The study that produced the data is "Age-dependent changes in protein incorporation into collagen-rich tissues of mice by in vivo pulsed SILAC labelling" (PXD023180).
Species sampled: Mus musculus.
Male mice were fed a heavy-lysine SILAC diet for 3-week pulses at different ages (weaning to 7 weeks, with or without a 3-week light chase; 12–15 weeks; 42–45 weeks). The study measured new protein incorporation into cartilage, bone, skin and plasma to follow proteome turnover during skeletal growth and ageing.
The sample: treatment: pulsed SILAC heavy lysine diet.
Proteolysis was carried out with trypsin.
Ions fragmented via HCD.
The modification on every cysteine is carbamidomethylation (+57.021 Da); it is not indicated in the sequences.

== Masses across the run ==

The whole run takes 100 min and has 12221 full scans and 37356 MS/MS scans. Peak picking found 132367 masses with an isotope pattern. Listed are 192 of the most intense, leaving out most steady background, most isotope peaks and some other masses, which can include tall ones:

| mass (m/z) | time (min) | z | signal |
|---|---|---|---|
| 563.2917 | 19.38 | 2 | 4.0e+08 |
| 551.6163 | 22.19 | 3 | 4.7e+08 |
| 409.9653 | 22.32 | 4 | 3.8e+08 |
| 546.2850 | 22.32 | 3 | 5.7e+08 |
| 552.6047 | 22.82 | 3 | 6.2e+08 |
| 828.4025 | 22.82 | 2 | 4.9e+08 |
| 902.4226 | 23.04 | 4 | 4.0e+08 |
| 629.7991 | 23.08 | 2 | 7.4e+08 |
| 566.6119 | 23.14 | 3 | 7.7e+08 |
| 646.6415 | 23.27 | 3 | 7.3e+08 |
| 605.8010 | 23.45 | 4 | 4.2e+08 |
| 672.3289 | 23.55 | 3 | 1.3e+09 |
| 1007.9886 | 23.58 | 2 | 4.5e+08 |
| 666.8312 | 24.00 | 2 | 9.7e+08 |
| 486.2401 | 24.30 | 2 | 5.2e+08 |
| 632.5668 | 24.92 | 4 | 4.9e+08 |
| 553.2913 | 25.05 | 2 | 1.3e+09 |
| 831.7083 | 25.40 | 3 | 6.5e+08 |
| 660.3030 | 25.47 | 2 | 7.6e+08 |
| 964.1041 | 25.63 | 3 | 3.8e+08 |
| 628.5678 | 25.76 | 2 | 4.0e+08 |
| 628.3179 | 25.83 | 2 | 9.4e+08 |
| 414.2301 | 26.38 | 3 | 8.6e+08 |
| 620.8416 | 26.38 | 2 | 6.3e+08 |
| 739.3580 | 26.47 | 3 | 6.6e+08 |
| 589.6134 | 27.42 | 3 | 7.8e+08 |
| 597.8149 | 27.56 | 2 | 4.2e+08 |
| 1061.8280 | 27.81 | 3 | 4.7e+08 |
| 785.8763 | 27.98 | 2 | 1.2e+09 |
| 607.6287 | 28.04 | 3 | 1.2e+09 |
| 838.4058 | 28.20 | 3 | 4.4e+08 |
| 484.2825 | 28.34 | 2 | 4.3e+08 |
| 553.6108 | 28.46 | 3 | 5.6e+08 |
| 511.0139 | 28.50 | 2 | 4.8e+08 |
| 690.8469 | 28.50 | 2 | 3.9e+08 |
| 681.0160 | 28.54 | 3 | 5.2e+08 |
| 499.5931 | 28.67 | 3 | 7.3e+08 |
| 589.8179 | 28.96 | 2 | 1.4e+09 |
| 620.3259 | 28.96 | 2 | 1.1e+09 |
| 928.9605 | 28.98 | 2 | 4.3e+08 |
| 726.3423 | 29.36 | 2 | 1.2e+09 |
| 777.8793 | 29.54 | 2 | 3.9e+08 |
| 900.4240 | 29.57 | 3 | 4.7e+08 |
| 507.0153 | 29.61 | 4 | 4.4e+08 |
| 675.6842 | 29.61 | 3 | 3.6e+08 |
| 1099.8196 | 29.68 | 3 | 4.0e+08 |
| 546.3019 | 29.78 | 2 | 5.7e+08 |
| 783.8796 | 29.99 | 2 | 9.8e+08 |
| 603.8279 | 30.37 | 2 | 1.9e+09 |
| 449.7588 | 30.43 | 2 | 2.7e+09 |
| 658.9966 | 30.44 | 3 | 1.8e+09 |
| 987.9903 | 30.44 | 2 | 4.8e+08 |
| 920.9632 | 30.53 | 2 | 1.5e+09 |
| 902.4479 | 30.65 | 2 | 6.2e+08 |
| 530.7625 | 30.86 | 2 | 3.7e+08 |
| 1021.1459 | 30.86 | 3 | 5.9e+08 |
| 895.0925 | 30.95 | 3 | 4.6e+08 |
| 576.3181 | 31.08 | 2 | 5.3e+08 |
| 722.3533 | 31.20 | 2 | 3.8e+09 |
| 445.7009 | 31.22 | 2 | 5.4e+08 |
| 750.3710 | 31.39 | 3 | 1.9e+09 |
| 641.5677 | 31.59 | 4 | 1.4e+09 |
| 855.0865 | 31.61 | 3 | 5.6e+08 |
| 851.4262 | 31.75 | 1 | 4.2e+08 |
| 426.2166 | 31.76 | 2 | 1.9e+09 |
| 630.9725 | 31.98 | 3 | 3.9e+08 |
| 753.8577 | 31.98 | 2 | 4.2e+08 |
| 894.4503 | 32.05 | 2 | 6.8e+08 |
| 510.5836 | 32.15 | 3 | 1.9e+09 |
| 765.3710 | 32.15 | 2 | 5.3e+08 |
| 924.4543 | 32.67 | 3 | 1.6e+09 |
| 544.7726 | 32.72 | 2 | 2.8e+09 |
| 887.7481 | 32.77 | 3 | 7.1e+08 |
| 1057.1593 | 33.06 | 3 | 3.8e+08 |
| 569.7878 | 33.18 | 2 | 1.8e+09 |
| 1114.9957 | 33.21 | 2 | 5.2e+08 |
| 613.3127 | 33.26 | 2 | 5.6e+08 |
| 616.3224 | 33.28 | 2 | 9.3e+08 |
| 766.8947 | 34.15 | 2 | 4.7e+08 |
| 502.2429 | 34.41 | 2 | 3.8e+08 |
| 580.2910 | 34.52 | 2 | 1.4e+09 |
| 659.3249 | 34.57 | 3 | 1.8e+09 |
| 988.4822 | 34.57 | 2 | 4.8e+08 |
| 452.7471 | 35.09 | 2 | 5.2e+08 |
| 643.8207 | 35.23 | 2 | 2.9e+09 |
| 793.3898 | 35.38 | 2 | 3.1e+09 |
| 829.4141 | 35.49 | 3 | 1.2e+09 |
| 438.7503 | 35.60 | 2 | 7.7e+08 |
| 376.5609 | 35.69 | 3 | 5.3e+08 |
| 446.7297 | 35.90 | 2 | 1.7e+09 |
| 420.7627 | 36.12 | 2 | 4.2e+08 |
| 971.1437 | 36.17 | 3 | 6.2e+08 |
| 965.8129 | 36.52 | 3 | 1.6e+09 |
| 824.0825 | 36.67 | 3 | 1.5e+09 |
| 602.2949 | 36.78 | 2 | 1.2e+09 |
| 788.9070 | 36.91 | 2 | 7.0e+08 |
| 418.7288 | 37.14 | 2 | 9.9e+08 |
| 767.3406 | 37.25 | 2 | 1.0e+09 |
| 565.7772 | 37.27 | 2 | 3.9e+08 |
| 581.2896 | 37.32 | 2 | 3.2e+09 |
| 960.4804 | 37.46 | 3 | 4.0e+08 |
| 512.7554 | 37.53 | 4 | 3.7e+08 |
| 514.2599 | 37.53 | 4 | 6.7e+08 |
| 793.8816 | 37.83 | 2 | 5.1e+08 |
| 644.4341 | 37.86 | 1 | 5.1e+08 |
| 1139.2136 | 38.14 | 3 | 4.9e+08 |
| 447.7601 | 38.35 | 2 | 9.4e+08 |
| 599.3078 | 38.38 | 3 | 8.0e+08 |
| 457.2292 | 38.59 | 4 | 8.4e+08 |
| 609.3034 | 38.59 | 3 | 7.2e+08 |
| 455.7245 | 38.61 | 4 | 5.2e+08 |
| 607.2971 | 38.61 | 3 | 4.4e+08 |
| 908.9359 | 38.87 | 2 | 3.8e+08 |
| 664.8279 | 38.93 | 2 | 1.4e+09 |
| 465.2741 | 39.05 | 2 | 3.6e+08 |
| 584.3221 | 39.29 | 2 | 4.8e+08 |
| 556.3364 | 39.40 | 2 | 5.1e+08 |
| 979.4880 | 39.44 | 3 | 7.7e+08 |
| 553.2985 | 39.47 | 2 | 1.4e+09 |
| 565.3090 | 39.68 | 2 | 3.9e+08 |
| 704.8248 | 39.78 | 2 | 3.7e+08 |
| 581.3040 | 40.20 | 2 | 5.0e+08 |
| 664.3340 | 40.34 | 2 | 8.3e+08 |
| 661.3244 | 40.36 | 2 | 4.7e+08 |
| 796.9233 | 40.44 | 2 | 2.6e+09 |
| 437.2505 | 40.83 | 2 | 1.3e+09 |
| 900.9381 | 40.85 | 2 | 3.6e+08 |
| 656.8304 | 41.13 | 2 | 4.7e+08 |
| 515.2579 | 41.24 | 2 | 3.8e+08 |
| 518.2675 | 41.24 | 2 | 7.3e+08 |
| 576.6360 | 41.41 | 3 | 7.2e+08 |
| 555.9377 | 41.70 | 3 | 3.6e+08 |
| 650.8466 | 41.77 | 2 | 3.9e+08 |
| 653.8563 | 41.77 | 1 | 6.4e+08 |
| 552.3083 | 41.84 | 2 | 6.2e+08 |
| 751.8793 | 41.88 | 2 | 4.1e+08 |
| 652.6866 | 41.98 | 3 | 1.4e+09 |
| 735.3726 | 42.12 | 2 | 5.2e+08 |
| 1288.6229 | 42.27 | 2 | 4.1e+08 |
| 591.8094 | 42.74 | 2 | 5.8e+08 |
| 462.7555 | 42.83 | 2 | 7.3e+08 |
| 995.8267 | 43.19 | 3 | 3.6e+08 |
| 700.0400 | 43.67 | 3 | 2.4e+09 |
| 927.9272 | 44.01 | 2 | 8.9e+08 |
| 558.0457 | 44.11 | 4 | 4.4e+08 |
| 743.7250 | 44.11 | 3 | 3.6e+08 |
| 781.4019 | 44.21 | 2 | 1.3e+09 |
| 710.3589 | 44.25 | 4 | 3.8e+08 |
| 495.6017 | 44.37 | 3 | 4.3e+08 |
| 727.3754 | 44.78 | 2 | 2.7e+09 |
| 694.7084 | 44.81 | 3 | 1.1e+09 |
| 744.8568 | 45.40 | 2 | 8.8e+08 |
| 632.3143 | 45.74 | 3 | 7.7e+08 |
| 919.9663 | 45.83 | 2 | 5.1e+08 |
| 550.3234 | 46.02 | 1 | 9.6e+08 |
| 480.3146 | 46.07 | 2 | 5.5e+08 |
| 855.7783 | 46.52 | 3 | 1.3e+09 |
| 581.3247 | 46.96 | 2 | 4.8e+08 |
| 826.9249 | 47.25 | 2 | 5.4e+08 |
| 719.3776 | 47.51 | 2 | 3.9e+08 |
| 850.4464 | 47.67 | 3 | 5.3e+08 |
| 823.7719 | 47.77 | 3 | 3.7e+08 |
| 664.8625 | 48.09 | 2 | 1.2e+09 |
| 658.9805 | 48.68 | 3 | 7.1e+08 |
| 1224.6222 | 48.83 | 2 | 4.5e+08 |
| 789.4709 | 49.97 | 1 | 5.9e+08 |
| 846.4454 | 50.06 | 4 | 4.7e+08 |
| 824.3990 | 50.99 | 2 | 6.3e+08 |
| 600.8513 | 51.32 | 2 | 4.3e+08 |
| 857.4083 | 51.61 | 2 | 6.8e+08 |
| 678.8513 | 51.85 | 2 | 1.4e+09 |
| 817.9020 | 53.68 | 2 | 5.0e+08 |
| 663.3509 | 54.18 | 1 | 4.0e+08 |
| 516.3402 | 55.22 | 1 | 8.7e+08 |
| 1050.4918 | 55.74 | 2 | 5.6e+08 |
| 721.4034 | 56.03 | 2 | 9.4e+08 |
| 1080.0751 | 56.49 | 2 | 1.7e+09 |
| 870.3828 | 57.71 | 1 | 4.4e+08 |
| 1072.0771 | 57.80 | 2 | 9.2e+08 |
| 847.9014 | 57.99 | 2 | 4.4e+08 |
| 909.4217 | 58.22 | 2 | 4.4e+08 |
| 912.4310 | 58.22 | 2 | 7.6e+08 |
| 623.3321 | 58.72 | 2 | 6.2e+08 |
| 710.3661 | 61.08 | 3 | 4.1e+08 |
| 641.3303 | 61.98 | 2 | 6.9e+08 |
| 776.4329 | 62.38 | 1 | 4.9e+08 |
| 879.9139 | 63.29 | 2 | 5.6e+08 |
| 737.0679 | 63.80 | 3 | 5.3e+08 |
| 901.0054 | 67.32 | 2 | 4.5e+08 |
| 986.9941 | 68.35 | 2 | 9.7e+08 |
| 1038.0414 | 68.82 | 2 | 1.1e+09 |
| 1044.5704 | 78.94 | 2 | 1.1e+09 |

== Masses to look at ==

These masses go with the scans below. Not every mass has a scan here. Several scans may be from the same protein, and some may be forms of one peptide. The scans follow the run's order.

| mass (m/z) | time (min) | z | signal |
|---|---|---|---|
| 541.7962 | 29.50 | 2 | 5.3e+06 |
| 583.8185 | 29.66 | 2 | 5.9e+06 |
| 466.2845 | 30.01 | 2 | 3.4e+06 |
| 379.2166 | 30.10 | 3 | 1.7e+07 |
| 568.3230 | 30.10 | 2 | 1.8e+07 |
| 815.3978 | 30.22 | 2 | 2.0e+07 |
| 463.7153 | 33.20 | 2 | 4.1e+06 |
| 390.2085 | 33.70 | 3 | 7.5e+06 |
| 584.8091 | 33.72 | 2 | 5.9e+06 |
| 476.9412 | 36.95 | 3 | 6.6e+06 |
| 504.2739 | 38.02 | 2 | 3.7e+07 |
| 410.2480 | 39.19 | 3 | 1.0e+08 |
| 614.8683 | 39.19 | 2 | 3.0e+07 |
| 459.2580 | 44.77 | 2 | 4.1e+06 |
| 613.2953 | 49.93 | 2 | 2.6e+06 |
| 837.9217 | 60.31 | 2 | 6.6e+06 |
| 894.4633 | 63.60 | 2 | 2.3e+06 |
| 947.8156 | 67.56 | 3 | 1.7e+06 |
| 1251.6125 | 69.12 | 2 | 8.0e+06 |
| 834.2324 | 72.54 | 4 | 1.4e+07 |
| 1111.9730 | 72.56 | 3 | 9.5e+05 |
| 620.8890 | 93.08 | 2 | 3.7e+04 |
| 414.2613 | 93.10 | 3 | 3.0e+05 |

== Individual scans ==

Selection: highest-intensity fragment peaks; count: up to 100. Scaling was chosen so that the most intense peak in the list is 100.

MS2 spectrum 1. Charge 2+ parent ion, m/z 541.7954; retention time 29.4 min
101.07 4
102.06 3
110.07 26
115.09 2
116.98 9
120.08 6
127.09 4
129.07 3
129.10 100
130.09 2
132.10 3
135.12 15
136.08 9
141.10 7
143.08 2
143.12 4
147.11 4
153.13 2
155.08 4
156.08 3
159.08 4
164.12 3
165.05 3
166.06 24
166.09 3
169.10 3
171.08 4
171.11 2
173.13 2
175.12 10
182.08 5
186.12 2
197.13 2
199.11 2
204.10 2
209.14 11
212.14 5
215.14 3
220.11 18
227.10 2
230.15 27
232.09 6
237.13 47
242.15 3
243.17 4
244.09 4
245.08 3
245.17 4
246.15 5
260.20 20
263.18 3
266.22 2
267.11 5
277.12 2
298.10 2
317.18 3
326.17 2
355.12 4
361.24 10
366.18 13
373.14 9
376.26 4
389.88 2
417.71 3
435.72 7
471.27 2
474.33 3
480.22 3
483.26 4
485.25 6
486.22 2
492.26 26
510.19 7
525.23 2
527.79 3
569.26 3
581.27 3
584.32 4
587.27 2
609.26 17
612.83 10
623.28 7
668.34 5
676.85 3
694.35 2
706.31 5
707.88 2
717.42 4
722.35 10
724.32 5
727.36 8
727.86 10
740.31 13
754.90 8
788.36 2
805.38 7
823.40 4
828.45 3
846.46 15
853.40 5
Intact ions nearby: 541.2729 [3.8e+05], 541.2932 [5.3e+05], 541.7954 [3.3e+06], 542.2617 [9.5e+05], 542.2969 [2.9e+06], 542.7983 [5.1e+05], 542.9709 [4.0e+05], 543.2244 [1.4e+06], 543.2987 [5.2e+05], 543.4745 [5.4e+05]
Fragment matches: 132.10: y1+ | 260.20: y2+ | 361.24: y3+ | 474.33: y4+ | 717.42: y6+ | 846.46: y7+ | 492.26: y8++ | 237.13: b2+ | 366.18: b3+ | 480.22: b4+ | 609.26: b5+ | 722.35: b6+ | 823.40: b7+ | 243.17: y2-NH3+ | 828.45: y7-H2O+ | 483.26: y8-H2O++ | 805.38: b7-H2O+ | 209.14: a2+ | 581.27: a5+ | 694.35: a6+ | 355.12: internal ENE-H2O | 373.14: internal ENE | 486.22: internal ENEI | 510.19: internal HENE | 102.06: imm. E | 110.07: imm. H
Shortlist: {"VHENEITKL": "99%"}

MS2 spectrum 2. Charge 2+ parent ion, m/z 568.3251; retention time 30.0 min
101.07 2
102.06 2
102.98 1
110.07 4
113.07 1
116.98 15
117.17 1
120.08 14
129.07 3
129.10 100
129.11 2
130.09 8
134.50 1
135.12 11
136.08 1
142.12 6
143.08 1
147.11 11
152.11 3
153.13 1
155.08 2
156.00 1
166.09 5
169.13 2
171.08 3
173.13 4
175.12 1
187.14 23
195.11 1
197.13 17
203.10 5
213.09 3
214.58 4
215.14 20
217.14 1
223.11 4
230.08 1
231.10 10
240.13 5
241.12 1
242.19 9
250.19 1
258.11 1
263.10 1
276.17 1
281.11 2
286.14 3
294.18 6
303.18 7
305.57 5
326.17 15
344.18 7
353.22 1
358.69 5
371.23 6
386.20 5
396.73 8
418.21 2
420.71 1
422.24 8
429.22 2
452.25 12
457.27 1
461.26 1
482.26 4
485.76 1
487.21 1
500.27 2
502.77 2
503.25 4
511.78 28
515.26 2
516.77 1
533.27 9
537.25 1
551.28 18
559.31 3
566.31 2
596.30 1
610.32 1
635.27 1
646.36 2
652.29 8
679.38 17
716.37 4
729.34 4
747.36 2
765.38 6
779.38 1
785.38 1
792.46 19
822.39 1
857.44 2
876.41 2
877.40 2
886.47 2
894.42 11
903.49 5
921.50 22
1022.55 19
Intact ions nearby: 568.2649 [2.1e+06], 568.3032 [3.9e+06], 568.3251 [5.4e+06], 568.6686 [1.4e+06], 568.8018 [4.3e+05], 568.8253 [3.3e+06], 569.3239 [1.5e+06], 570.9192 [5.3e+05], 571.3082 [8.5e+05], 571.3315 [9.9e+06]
Fragment matches: 147.11: y1+ | 294.18: y2+ | 422.24: y4+ | 551.28: y5+ | 679.38: y6+ | 792.46: y7+ | 396.73: y7++ | 921.50: y8+ | 461.26: y8++ | 1022.55: y9+ | 511.78: y9++ | 215.14: b2+ | 344.18: b3+ | 457.27: b4+ | 129.10: y1-H2O+ | 130.09: y1-NH3+ | 276.17: y2-H2O+ | 533.27: y5-H2O+ | 903.49: y8-H2O+ | 452.25: y8-H2O++ | 502.77: y9-H2O++ | 197.13: b2-H2O+ | 326.17: b3-H2O+ | 187.14: a2+ | 559.31: precursor-H2O++ | 101.07: internal GA-CO | 129.07: internal GA | 203.10: internal TE-CO | 213.09: internal TE-H2O | 231.10: internal TE | 242.19: internal IK | 258.11: internal EGA | 353.22: internal EIK-H2O | 371.23: internal EIK | 386.20: internal KEGA | 500.27: internal EIKE | 102.06: imm. E | 120.08: imm. F
Shortlist: {"ITEIKEGAFK": "90%"}

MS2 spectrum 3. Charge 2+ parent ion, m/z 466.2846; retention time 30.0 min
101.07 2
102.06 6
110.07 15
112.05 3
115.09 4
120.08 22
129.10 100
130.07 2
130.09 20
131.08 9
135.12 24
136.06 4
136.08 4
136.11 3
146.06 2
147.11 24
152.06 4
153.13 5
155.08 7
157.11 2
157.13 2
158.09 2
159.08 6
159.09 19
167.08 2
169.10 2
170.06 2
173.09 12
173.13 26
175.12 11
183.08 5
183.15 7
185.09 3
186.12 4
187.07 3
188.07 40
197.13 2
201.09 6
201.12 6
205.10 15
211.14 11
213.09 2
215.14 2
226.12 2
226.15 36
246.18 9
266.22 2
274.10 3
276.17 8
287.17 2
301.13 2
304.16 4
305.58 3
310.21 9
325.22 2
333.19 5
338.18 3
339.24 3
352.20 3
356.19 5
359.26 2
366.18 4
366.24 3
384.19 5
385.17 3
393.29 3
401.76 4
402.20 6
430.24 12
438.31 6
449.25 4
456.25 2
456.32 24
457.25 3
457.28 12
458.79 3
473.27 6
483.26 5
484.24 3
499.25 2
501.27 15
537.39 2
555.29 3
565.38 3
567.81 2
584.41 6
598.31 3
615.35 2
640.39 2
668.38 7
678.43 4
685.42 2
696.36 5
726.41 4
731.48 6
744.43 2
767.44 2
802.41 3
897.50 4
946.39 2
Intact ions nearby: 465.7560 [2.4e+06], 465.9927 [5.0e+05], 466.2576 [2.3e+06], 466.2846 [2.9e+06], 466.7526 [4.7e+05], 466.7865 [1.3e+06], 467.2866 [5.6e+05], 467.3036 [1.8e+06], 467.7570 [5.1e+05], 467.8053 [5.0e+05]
Fragment matches: 147.11: y1+ | 246.18: y2+ | 359.26: y3+ | 456.32: y4+ | 584.41: y5+ | 731.48: y6+ | 366.24: y6++ | 401.76: y7++ | 201.09: b2+ | 129.10: y1-H2O+ | 130.09: y1-NH3+ | 438.31: y4-H2O+ | 183.08: b2-H2O+ | 555.29: b5-H2O+ | 668.38: b6-H2O+ | 767.44: b7-H2O+ | 102.06: a1+ | 173.09: a2+ | 457.28: precursor-H2O++ | 310.21: internal PLV | 339.24: internal KPL | 120.08: imm. F
Shortlist: {"EAFKPLVK": "99%"}

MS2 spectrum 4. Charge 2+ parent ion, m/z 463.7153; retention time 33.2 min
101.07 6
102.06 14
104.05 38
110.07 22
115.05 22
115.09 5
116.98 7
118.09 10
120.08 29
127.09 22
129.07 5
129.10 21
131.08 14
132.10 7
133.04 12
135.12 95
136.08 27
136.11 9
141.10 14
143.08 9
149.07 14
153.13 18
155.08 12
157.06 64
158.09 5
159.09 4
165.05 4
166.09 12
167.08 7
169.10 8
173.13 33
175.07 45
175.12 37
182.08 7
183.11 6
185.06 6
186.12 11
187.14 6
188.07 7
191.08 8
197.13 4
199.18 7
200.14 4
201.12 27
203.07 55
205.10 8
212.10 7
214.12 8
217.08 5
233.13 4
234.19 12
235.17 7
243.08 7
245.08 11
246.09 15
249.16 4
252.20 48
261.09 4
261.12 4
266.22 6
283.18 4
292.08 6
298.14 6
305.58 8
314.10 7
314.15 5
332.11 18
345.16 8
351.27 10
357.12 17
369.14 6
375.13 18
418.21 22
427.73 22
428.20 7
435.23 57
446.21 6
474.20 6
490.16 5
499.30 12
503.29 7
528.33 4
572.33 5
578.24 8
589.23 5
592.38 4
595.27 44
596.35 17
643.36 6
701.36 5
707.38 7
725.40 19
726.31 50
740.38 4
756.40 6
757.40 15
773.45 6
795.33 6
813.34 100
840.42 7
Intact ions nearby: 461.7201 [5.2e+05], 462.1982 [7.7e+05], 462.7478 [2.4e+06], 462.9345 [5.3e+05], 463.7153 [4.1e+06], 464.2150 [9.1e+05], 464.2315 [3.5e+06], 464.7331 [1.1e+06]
Fragment matches: 175.12: y1+ | 435.23: y3+ | 595.27: y4+ | 298.14: y4++ | 726.31: y5+ | 813.34: y6+ | 201.12: b2+ | 158.09: y1-NH3+ | 418.21: y3-NH3+ | 578.24: y4-NH3+ | 795.33: y6-H2O+ | 183.11: b2-H2O+ | 314.15: b3-H2O+ | 173.13: a2+ | 104.05: imm. M | 133.04: imm. C(cam) | 136.08: imm. Y
Shortlist: {"ISMCPYR": "99%"}

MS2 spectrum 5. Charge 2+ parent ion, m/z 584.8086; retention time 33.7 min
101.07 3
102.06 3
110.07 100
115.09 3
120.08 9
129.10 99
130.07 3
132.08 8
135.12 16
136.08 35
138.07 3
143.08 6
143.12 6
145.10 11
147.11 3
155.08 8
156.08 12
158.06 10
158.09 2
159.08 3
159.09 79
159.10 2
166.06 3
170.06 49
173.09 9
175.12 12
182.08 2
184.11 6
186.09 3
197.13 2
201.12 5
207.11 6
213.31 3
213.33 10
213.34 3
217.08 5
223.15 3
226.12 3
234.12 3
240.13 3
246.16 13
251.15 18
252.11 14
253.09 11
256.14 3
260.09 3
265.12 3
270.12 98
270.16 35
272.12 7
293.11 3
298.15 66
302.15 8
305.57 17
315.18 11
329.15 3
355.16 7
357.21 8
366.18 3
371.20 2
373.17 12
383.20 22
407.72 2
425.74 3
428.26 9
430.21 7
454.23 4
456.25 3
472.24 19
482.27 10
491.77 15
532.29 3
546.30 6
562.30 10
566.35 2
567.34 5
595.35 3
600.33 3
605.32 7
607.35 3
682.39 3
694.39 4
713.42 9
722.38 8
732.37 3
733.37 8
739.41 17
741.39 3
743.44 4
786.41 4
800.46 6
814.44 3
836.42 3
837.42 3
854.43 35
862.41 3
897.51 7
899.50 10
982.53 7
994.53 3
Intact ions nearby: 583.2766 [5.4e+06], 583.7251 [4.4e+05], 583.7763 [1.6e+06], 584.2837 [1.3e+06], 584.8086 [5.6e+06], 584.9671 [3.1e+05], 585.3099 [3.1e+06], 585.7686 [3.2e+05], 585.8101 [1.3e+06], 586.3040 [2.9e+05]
Fragment matches: 270.12: y2+ | 383.20: y3+ | 482.27: y4+ | 595.35: y5+ | 682.39: y6+ | 739.41: y7+ | 854.43: y8+ | 982.53: y9+ | 491.77: y9++ | 315.18: b2+ | 430.21: b3+ | 786.41: b7+ | 899.50: b8+ | 252.11: y2-H2O+ | 253.09: y2-NH3+ | 366.18: y3-NH3+ | 722.38: y7-NH3+ | 836.42: y8-H2O+ | 298.15: b2-NH3+ | 201.12: internal SI | 223.15: internal IH-CO | 251.15: internal IH | 260.09: internal DGS | 357.21: internal GSIV | 373.17: internal DGSI | 110.07: imm. H | 159.09: imm. W
Shortlist: {"WKDGSIVIHN": "99%"}

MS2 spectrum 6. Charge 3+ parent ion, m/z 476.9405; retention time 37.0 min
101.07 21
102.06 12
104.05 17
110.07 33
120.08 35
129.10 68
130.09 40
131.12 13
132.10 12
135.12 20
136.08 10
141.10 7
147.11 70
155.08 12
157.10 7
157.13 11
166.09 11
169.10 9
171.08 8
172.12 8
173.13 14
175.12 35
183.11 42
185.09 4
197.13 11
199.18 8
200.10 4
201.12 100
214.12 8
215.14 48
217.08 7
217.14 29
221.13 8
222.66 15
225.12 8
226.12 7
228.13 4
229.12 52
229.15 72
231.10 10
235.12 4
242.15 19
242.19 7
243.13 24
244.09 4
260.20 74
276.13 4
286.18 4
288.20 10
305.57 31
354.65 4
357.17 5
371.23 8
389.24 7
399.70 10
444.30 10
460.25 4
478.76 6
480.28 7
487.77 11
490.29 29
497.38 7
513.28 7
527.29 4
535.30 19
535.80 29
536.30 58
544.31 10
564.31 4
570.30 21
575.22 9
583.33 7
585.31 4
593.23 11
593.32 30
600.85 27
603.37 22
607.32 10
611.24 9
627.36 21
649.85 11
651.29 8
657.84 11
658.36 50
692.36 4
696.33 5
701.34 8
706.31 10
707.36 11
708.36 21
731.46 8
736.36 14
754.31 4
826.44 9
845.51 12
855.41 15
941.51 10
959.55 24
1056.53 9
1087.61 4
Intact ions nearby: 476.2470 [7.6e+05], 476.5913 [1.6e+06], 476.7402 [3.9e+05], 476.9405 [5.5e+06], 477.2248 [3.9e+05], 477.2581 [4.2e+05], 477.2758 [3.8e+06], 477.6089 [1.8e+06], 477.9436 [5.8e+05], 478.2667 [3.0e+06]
Fragment matches: 147.11: y1+ | 260.20: y2+ | 389.24: y3+ | 490.29: y4+ | 603.37: y5+ | 731.46: y6+ | 845.51: y7+ | 959.55: y8+ | 480.28: y8++ | 1087.61: y9+ | 544.31: y9++ | 600.85: y10++ | 658.36: y11++ | 229.12: b2+ | 826.44: b7+ | 585.31: b10++ | 129.10: y1-H2O+ | 130.09: y1-NH3+ | 242.19: y2-H2O+ | 371.23: y3-H2O+ | 535.30: y9-H2O++ | 535.80: y9-NH3++ | 649.85: y11-NH3++ | 201.12: a2+ | 357.17: internal DLQ | 101.07: imm. Q | 102.06: imm. E
Shortlist: {"LDLQNNKITEIK": "99%"}

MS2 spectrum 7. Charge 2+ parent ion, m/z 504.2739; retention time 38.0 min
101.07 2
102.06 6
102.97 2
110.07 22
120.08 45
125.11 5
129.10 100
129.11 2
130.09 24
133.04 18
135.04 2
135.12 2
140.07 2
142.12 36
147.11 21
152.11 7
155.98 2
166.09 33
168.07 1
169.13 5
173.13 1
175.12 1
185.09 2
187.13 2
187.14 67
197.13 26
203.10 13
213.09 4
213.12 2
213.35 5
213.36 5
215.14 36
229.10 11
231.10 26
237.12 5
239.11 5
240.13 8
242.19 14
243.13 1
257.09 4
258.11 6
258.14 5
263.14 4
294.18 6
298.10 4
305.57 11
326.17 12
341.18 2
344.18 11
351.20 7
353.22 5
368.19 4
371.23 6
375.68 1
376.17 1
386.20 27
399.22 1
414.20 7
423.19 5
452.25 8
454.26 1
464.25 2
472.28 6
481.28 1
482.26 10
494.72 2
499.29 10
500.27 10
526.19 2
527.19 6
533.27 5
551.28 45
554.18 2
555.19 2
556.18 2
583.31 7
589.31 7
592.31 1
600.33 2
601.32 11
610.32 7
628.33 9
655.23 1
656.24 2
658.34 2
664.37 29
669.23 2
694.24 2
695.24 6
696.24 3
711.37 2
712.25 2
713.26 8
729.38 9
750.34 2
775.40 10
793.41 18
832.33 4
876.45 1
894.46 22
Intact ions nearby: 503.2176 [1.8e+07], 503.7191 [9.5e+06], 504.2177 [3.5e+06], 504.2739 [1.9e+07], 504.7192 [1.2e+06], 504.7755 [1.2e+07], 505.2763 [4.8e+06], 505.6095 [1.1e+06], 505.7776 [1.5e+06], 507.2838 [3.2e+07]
Relative to scan 2, the neutral mass is about 128.10 Da lighter. Shared peaks include scan 2's b2+ and b3+. Shifted by that mass: that scan's y5+ to 423.19 (y4+ here), y6+ to 551.28 (y5+ here), y7+ to 664.37 (y6+ here), y8+ to 793.41 (y7+ here), y9+ to 894.46 (y8+ here).
Fragment matches: 166.09: y1+ | 237.12: y2+ | 423.19: y4+ | 551.28: y5+ | 664.37: y6+ | 793.41: y7+ | 894.46: y8+ | 215.14: b2+ | 344.18: b3+ | 533.27: y5-H2O+ | 775.40: y7-H2O+ | 876.45: y8-H2O+ | 197.13: b2-H2O+ | 326.17: b3-H2O+ | 187.14: a2+ | 258.11: internal EGA | 353.22: internal EIK-H2O | 371.23: internal EIK | 386.20: internal KEGA | 472.28: internal TEIK | 500.27: internal EIKE | 102.06: imm. E | 120.08: imm. F
Shortlist: {"ITEIKEGAF": "99%"}

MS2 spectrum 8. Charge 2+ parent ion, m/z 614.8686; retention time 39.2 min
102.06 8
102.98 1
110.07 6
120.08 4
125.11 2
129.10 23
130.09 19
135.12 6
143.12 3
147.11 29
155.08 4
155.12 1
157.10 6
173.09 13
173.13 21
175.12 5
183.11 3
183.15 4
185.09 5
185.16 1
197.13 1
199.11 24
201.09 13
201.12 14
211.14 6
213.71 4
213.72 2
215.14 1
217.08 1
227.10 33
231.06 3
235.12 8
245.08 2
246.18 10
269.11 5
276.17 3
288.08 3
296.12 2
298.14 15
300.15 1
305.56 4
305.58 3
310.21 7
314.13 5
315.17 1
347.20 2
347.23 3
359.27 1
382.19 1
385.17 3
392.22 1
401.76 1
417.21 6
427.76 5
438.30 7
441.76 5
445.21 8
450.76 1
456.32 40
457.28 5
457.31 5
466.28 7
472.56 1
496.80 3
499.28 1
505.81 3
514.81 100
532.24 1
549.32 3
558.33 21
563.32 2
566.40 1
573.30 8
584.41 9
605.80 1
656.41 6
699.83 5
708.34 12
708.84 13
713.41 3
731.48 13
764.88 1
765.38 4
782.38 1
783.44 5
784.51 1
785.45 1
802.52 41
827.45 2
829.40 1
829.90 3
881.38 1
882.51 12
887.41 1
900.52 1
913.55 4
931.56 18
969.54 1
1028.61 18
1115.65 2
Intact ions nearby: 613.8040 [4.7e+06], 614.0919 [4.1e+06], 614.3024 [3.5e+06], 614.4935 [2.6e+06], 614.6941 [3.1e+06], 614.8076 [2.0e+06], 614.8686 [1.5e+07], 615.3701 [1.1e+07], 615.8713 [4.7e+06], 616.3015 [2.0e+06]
Against scan 3, the neutral mass is about 297.17 Da heavier. Shared peaks include that scan's y1+, y2+, y3+, y4+, y5+, y6+ and y7++.
Fragment matches: 147.11: y1+ | 246.18: y2+ | 359.27: y3+ | 456.32: y4+ | 584.41: y5+ | 731.48: y6+ | 802.52: y7+ | 401.76: y7++ | 931.56: y8+ | 466.28: y8++ | 1028.61: y9+ | 514.81: y9++ | 1115.65: y10+ | 558.33: y10++ | 201.12: b2+ | 129.10: y1-H2O+ | 130.09: y1-NH3+ | 438.30: y4-H2O+ | 913.55: y8-H2O+ | 457.28: y8-H2O++ | 505.81: y9-H2O++ | 549.32: y10-H2O++ | 183.11: b2-H2O+ | 173.13: a2+ | 157.10: internal SP-CO | 173.09: internal EA-CO | 183.15: internal PL-CO | 185.09: internal SP | 199.11: internal PE-CO | 201.09: internal EA | 211.14: internal PL | 227.10: internal PE | 276.17: internal FK | 296.12: internal SPE-H2O | 298.14: internal PEA | 310.21: internal PLV | 314.13: internal SPE | 347.20: internal AFK | 385.17: internal SPEA | 445.21: internal PEAF | 573.30: internal PEAFK | 102.06: imm. E | 120.08: imm. F
Shortlist: {"ISPEAFKPLVK": "99%"}

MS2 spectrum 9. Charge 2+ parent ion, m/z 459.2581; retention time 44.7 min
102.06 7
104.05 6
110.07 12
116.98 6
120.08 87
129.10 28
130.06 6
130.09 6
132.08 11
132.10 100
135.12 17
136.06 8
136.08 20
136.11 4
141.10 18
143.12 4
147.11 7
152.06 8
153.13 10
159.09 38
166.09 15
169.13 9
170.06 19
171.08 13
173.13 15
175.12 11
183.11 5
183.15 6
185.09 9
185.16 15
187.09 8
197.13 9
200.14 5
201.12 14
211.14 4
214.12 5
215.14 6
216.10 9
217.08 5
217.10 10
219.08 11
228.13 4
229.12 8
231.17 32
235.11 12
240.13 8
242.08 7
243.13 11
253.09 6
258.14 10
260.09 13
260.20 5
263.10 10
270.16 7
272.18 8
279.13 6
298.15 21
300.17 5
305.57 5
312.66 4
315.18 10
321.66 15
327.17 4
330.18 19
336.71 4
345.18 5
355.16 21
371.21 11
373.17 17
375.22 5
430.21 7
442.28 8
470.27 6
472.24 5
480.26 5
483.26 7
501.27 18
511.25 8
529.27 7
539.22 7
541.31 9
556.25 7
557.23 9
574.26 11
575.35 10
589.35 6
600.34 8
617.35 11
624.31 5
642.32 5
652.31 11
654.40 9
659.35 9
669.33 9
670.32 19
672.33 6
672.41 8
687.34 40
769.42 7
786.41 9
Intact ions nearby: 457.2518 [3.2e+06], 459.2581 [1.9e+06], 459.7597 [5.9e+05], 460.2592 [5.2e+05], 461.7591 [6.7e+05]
Compared with scan 5, this peptide measures about 251.10 Da lighter. The peaks in common include scan 5's b2+, b3+ and b7+. Shifted by that mass: that scan's y3+ to 132.10 (y1+ here), y4+ to 231.17 (y2+ here).
Fragment matches: 132.10: y1+ | 231.17: y2+ | 315.18: b2+ | 430.21: b3+ | 574.26: b5+ | 687.34: b6+ | 786.41: b7+ | 298.15: b2-NH3+ | 556.25: b5-H2O+ | 557.23: b5-NH3+ | 669.33: b6-H2O+ | 670.32: b6-NH3+ | 659.35: a6+ | 240.13: internal GSI-H2O | 242.08: internal DGS-H2O | 258.14: internal GSI | 260.09: internal DGS | 373.17: internal DGSI | 159.09: imm. W
Shortlist: {"WKDGSIVI": "95%"}

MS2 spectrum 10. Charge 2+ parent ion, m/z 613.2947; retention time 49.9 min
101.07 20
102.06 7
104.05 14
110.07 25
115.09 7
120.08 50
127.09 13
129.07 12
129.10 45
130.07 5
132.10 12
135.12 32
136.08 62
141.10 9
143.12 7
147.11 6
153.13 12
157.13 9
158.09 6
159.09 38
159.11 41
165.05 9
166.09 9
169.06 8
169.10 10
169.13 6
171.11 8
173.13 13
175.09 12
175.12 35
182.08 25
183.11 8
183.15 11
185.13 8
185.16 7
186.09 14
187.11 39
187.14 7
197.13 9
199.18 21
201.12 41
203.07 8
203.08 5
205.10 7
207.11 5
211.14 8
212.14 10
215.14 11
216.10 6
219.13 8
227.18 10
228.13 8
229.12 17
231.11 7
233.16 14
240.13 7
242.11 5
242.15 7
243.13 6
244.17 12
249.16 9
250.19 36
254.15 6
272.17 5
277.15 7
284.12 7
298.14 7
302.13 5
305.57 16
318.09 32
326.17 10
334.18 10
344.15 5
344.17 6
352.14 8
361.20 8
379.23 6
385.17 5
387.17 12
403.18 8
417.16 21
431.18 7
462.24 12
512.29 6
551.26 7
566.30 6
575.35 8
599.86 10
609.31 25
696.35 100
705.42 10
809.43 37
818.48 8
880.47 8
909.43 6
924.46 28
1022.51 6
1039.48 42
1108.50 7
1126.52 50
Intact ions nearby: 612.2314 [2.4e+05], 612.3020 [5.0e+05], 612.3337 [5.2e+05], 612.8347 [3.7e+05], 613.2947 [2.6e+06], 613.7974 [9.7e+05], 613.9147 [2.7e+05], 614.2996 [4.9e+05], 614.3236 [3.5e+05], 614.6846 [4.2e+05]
Fragment matches: 175.12: y1+ | 361.20: y2+ | 462.24: y3+ | 609.31: y4+ | 696.35: y5+ | 809.43: y6+ | 924.46: y7+ | 1039.48: y8+ | 1126.52: y9+ | 187.11: b2+ | 302.13: b3+ | 417.16: b4+ | 158.09: y1-NH3+ | 344.17: y2-NH3+ | 1108.50: y9-H2O+ | 169.10: b2-H2O+ | 284.12: b3-H2O+ | 159.11: a2+ | 318.09: internal SDD | 344.15: internal DDI | 431.18: internal SDDI | 120.08: imm. F | 159.09: imm. W
Shortlist: {"VSDDISFTWR": "99%"}

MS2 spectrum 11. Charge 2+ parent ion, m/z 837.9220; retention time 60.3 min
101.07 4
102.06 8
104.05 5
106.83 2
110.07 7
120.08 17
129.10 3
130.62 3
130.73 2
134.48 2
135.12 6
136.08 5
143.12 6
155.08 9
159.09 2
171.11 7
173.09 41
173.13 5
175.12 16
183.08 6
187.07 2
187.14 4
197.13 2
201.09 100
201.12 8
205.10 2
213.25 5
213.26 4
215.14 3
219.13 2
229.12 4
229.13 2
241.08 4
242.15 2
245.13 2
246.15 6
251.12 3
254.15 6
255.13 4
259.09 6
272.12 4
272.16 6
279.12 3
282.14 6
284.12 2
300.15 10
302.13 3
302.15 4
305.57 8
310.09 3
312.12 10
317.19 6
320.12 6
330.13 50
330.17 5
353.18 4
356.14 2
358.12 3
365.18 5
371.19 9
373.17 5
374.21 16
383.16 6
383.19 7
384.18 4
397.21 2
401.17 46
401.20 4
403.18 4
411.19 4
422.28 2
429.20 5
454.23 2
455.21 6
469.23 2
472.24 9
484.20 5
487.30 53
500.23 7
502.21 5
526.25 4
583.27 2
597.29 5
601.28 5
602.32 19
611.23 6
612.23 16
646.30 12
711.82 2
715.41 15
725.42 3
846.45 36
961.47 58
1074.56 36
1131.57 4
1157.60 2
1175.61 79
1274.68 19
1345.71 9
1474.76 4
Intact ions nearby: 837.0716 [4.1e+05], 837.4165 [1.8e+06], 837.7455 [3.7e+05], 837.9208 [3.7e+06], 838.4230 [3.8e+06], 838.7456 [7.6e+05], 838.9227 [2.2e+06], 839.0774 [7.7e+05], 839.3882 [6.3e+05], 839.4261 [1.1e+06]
Fragment matches: 175.12: y1+ | 246.15: y2+ | 317.19: y3+ | 374.21: y4+ | 487.30: y5+ | 602.32: y6+ | 715.41: y7+ | 846.45: y8+ | 961.47: y9+ | 1074.56: y10+ | 1175.61: y11+ | 1274.68: y12+ | 1345.71: y13+ | 1474.76: y14+ | 201.09: b2+ | 330.13: b3+ | 401.17: b4+ | 500.23: b5+ | 601.28: b6+ | 229.13: y2-NH3+ | 472.24: y9-H2O++ | 1157.60: y11-H2O+ | 183.08: b2-H2O+ | 312.12: b3-H2O+ | 383.16: b4-H2O+ | 583.27: b6-H2O+ | 173.09: a2+ | 302.13: a3+ | 373.17: a4+ | 143.12: internal AV-CO | 171.11: internal AV | 173.13: internal VT-CO | 187.14: internal TL-CO | 197.13: internal TL-H2O | 201.12: internal VT | 215.14: internal TL | 229.12: internal LD | 241.08: internal EE-H2O | 242.15: internal LGA | 245.13: internal ML | 254.15: internal AVT-H2O | 259.09: internal EE | 272.16: internal AVT | 282.14: internal EAV-H2O | 300.15: internal EAV | 330.17: internal TLD | 401.20: internal EAVT | 429.20: internal EEAV | 102.06: imm. E | 104.05: imm. M
Shortlist: {"AEEAVTLDMLDLGAAR": "99%"}

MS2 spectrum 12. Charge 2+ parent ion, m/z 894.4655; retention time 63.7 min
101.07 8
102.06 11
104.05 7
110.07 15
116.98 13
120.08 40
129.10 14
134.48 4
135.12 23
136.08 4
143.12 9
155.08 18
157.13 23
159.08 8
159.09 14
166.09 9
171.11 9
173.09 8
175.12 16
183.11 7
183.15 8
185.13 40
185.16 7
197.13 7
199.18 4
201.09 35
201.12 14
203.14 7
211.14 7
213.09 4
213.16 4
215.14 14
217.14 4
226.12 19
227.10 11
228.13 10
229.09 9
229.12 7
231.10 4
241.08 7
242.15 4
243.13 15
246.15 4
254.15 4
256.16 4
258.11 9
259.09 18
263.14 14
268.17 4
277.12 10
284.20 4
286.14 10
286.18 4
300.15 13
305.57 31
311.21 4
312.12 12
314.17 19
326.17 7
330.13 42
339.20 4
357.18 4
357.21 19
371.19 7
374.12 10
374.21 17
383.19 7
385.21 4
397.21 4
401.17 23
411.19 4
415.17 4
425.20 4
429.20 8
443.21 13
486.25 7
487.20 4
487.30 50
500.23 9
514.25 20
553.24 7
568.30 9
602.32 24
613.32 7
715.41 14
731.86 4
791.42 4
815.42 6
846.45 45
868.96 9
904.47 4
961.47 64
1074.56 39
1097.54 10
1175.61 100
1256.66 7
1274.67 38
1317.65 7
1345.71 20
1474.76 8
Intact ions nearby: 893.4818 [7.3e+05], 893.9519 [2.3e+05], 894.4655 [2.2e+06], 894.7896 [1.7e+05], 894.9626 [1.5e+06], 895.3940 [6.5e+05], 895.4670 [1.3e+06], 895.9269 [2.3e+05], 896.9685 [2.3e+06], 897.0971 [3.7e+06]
Compared with scan 11, this peptide measures about 113.09 Da heavier. Shared peaks include that scan's y7+, y8+, y9+, y10+, y11+, y12+, y13+ and y14+. Shifted by that mass: scan 11's b2+ to 314.17 (b3+ here), b3+ to 443.21 (b4+ here), b4+ to 514.25 (b5+ here), b5+ to 613.32 (b6+ here).
Fragment matches: 175.12: y1+ | 246.15: y2+ | 374.21: y4+ | 487.30: y5+ | 602.32: y6+ | 715.41: y7+ | 846.45: y8+ | 961.47: y9+ | 1074.56: y10+ | 1175.61: y11+ | 1274.67: y12+ | 1345.71: y13+ | 1474.76: y14+ | 185.13: b2+ | 314.17: b3+ | 443.21: b4+ | 514.25: b5+ | 613.32: b6+ | 1256.66: y12-H2O+ | 425.20: b4-H2O+ | 157.13: a2+ | 286.18: a3+ | 486.25: a5+ | 143.12: internal AV-CO | 171.11: internal AV | 173.09: internal AE-CO | 183.11: internal VT-H2O | 197.13: internal TL-H2O | 201.09: internal AE | 201.12: internal VT | 215.14: internal TL | 229.12: internal LD | 231.10: internal EE-CO | 241.08: internal EE-H2O | 242.15: internal LGA | 259.09: internal EE | 286.14: internal DLG | 300.15: internal EAV | 312.12: internal AEE-H2O | 330.13: internal AEE | 357.18: internal DLGA | 401.17: internal AEEA | 429.20: internal EEAV | 102.06: imm. E | 104.05: imm. M
Shortlist: {"LAEEAVTLDMLDLGAAR": "99%"}

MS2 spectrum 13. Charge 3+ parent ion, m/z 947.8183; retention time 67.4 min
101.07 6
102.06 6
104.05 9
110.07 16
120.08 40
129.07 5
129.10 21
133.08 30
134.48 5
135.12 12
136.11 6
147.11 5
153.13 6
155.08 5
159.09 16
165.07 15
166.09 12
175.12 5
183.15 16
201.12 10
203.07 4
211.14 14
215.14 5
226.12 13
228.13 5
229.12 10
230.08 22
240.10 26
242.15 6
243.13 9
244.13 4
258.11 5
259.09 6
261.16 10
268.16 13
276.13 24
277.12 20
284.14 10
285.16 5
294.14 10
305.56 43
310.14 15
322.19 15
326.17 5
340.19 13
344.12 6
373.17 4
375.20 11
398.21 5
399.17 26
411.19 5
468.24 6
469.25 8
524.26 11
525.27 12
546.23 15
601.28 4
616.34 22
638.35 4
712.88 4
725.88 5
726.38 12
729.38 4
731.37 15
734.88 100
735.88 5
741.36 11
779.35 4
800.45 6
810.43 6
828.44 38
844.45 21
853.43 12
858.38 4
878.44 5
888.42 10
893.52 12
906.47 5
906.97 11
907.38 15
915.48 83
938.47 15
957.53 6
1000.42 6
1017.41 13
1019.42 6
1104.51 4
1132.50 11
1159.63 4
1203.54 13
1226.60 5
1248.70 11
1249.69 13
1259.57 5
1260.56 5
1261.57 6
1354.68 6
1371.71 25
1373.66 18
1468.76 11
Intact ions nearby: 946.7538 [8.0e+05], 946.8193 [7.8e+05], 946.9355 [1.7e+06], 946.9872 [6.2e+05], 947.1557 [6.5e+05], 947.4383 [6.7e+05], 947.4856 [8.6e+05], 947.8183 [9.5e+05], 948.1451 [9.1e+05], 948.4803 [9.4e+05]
Fragment matches: 147.11: y1+ | 261.16: y2+ | 375.20: y3+ | 616.34: y5+ | 731.37: y6+ | 844.45: y7+ | 957.53: y8+ | 1159.63: y10+ | 1371.71: y12+ | 1468.76: y13+ | 734.88: y13++ | 203.07: b2+ | 373.17: b4+ | 601.28: b6+ | 729.38: b7+ | 828.44: b8+ | 1226.60: b11+ | 1373.66: b12+ | 129.10: y1-H2O+ | 244.13: y2-NH3+ | 1354.68: y12-NH3+ | 725.88: y13-H2O++ | 726.38: y13-NH3++ | 468.24: b5-H2O+ | 810.43: b8-H2O+ | 800.45: a8+ | 310.14: internal PPD | 399.17: internal PWD | 411.19: internal PPDT | 546.23: internal PWDF | 101.07: imm. Q | 120.08: imm. F | 159.09: imm. W
Shortlist: {"SDLGLDKVPWDFPPDTTLLDLQNNK": "99%"}

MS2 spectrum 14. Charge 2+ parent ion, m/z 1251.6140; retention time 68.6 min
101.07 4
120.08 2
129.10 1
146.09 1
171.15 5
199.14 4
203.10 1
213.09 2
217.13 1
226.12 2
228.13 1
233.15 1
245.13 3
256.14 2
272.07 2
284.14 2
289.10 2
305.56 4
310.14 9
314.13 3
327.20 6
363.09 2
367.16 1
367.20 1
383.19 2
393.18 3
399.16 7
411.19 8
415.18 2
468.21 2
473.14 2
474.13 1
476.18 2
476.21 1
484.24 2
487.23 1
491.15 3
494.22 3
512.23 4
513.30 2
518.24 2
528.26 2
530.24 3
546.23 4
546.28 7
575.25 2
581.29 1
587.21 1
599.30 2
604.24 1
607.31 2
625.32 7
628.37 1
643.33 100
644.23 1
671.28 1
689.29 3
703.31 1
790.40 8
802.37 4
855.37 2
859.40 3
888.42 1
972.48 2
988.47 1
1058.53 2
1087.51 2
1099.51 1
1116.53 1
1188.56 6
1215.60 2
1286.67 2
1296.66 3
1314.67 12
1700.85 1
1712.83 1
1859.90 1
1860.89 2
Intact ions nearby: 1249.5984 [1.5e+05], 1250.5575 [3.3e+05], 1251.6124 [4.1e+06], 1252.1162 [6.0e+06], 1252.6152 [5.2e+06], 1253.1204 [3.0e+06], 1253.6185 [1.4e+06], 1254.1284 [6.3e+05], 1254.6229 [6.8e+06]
Fragment matches: 233.15: y2+ | 546.28: y5+ | 643.33: y6+ | 790.40: y7+ | 1188.56: y10+ | 1700.85: y15+ | 199.14: b2+ | 327.20: b3+ | 487.23: b4+ | 689.29: b6+ | 802.37: b7+ | 859.40: b8+ | 972.48: b9+ | 1087.51: b10+ | 1215.60: b11+ | 1314.67: b12+ | 1712.83: b15+ | 1859.90: b16+ | 528.26: y5-H2O+ | 625.32: y6-H2O+ | 671.28: b6-H2O+ | 599.30: b11-H2O++ | 1296.66: b12-H2O+ | 171.15: a2+ | 1286.67: a12+ | 203.10: internal TT | 213.09: internal PD | 217.13: internal FP-CO | 228.13: internal VQ | 245.13: internal FP | 256.14: internal PW-CO | 284.14: internal PW | 289.10: internal QC | 310.14: internal PPD | 314.13: internal PDT | 363.09: internal CSD | 399.16: internal PWD | 411.19: internal PPDT | 415.18: internal PDTT | 476.18: internal CSDL | 491.15: internal QCSD | 512.23: internal PPDTT | 546.23: internal PWDF | 101.07: imm. Q | 120.08: imm. F | 1860.89: b16+ isotope
Shortlist: {"VVQCSDLGLDKVPWDFPPDTTL": "99%"}

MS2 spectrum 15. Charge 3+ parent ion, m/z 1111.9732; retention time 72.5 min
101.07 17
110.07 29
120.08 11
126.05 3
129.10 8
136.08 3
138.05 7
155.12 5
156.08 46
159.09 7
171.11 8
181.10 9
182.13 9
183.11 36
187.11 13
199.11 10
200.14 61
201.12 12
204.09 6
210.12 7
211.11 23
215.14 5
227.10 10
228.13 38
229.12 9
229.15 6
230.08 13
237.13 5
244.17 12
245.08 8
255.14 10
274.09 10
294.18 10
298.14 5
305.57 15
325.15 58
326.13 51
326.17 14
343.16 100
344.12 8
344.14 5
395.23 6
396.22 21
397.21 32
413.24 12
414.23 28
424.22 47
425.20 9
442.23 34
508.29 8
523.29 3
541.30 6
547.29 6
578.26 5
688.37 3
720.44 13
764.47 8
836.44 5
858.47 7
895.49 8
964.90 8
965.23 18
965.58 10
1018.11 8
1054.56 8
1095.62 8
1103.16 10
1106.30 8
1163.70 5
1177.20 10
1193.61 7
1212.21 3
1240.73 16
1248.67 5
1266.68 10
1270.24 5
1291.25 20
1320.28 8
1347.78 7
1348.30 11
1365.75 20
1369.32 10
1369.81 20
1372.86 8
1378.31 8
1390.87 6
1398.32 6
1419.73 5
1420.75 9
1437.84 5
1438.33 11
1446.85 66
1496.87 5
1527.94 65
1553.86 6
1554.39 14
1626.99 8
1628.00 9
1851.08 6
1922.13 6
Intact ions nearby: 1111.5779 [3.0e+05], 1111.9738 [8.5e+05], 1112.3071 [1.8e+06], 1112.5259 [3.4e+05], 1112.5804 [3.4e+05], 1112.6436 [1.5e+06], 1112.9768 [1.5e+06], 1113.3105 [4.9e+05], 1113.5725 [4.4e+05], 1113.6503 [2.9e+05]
Fragment matches: 156.08: y1+ | 255.14: y2+ | 720.44: y7+ | 1527.94: y14+ | 764.47: y14++ | 1626.99: y15+ | 1851.08: y17+ | 1922.13: y18+ | 1018.11: y19++ | 1103.16: y21++ | 1212.21: y23++ | 1240.73: y24++ | 1291.25: y25++ | 1398.32: y27++ | 1446.85: y28++ | 228.13: b2+ | 343.16: b3+ | 442.23: b4+ | 237.13: y2-H2O+ | 1437.84: y28-H2O++ | 1438.33: y28-NH3++ | 210.12: b2-H2O+ | 211.11: b2-NH3+ | 325.15: b3-H2O+ | 326.13: b3-NH3+ | 424.22: b4-H2O+ | 425.20: b4-NH3+ | 101.07: a1+ | 200.14: a2+ | 414.23: a4+ | 1106.30: precursor-NH3+++ | 171.11: internal GI | 181.10: internal PT-H2O | 199.11: internal PT | 215.14: internal TL | 413.24: internal PTLT | 541.30: internal PTLTGA | 110.07: imm. H | 120.08: imm. F | 1628.00: y15+ isotope
Shortlist: {"QVDVPTLTGAFGILASHVPTLQVLRPGLVVVH": "99%"}

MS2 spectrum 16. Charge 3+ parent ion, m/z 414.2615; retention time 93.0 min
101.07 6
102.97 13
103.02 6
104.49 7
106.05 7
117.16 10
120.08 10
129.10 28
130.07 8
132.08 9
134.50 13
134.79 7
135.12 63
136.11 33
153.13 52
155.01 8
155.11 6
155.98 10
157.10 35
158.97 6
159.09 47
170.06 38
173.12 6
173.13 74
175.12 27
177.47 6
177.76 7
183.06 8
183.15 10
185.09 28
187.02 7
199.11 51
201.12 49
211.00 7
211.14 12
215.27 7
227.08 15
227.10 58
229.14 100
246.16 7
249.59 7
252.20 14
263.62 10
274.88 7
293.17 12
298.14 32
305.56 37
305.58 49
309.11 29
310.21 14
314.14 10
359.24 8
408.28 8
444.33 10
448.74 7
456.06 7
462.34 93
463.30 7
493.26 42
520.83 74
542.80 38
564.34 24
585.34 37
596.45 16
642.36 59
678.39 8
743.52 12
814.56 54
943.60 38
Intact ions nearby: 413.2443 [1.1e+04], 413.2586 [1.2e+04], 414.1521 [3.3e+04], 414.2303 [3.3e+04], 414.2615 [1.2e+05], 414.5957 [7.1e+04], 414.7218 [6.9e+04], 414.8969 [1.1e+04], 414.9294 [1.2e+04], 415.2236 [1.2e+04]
Against scan 8, this peptide measures about 12.04 Da heavier. Shared peaks include scan 8's b2+. Moved by the same mass, divided by the ion's charge: that scan's y5+ to 596.45, y6+ to 743.52, y7+ to 814.56, y8+ to 943.60, y9++ to 520.83.
Fragment matches: 153.13: y1+ | 252.20: y2+ | 183.15: y3++ | 462.34: y4+ | 596.45: y5+ | 743.52: y6+ | 814.56: y7+ | 943.60: y8+ | 520.83: y9++ | 564.34: y10++ | 201.12: b2+ | 135.12: y1-H2O+ | 136.11: y1-NH3+ | 444.33: y4-H2O+ | 463.30: y8-H2O++ | 173.13: a2+ | 298.14: internal PEA | 310.21: internal PLV | 314.14: internal SPE | 120.08: imm. F
Shortlist: {"ISPEAFK[+6.0201]PLVK[+6.0201]": "99%"}

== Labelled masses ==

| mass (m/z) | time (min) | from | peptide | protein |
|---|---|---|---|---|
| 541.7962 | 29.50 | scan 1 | VHENEITKL | Dcn |
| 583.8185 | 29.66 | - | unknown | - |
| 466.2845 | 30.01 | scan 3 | EAFKPLVK | Dcn |
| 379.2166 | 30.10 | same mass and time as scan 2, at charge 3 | ITEIKEGAFK | Dcn |
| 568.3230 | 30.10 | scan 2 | ITEIKEGAFK | Dcn |
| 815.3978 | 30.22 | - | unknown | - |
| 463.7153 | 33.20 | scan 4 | ISMCPYR | Dcn |
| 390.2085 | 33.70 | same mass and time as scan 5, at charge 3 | WKDGSIVIHN | Mpz |
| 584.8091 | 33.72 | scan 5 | WKDGSIVIHN | Mpz |
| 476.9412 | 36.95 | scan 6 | LDLQNNKITEIK | Dcn |
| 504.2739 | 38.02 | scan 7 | ITEIKEGAF | Dcn |
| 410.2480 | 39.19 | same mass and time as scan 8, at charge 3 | ISPEAFKPLVK | Dcn |
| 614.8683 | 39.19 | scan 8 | ISPEAFKPLVK | Dcn |
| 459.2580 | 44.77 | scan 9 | WKDGSIVI | Mpz |
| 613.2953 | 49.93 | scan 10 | VSDDISFTWR | Mpz |
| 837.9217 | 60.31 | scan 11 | AEEAVTLDMLDLGAAR | Atp5f1d |
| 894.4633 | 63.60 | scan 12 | LAEEAVTLDMLDLGAAR | Atp5f1d |
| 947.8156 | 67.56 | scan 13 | SDLGLDKVPWDFPPDTTLLDLQNNK | Dcn |
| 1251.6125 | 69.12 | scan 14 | VVQCSDLGLDKVPWDFPPDTTL | Dcn |
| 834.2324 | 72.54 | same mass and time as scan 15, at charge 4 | QVDVPTLTGAFGILASHVPTLQVLRPGLVVVH | Atp5f1d |
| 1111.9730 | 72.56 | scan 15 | QVDVPTLTGAFGILASHVPTLQVLRPGLVVVH | Atp5f1d |
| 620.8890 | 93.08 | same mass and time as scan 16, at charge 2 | ISPEAFK[+6.0201]PLVK[+6.0201] | Dcn |
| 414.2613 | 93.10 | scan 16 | ISPEAFK[+6.0201]PLVK[+6.0201] | Dcn |

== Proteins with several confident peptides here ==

- Scans 1, 2, 3, 4, 6, 7, 8, 13, 14 and 16: 9 peptides of Decorin (Dcn, P28654). These scans cover residues 46-52, 59-97, 115-125 and 152-160 of its 354 residues.
- Scans 5, 9 and 10: 3 peptides of Myelin protein P0 (Mpz, P27573). These scans cover residues 58-67 and 107-116 of its 248 residues.
- Scans 11, 12 and 15: 3 peptides of ATP synthase F(1) complex subunit delta, mitochondrial (Atp5f1d, Q9D3D9). These scans cover residues 57-88 and 115-131 of its 168 residues.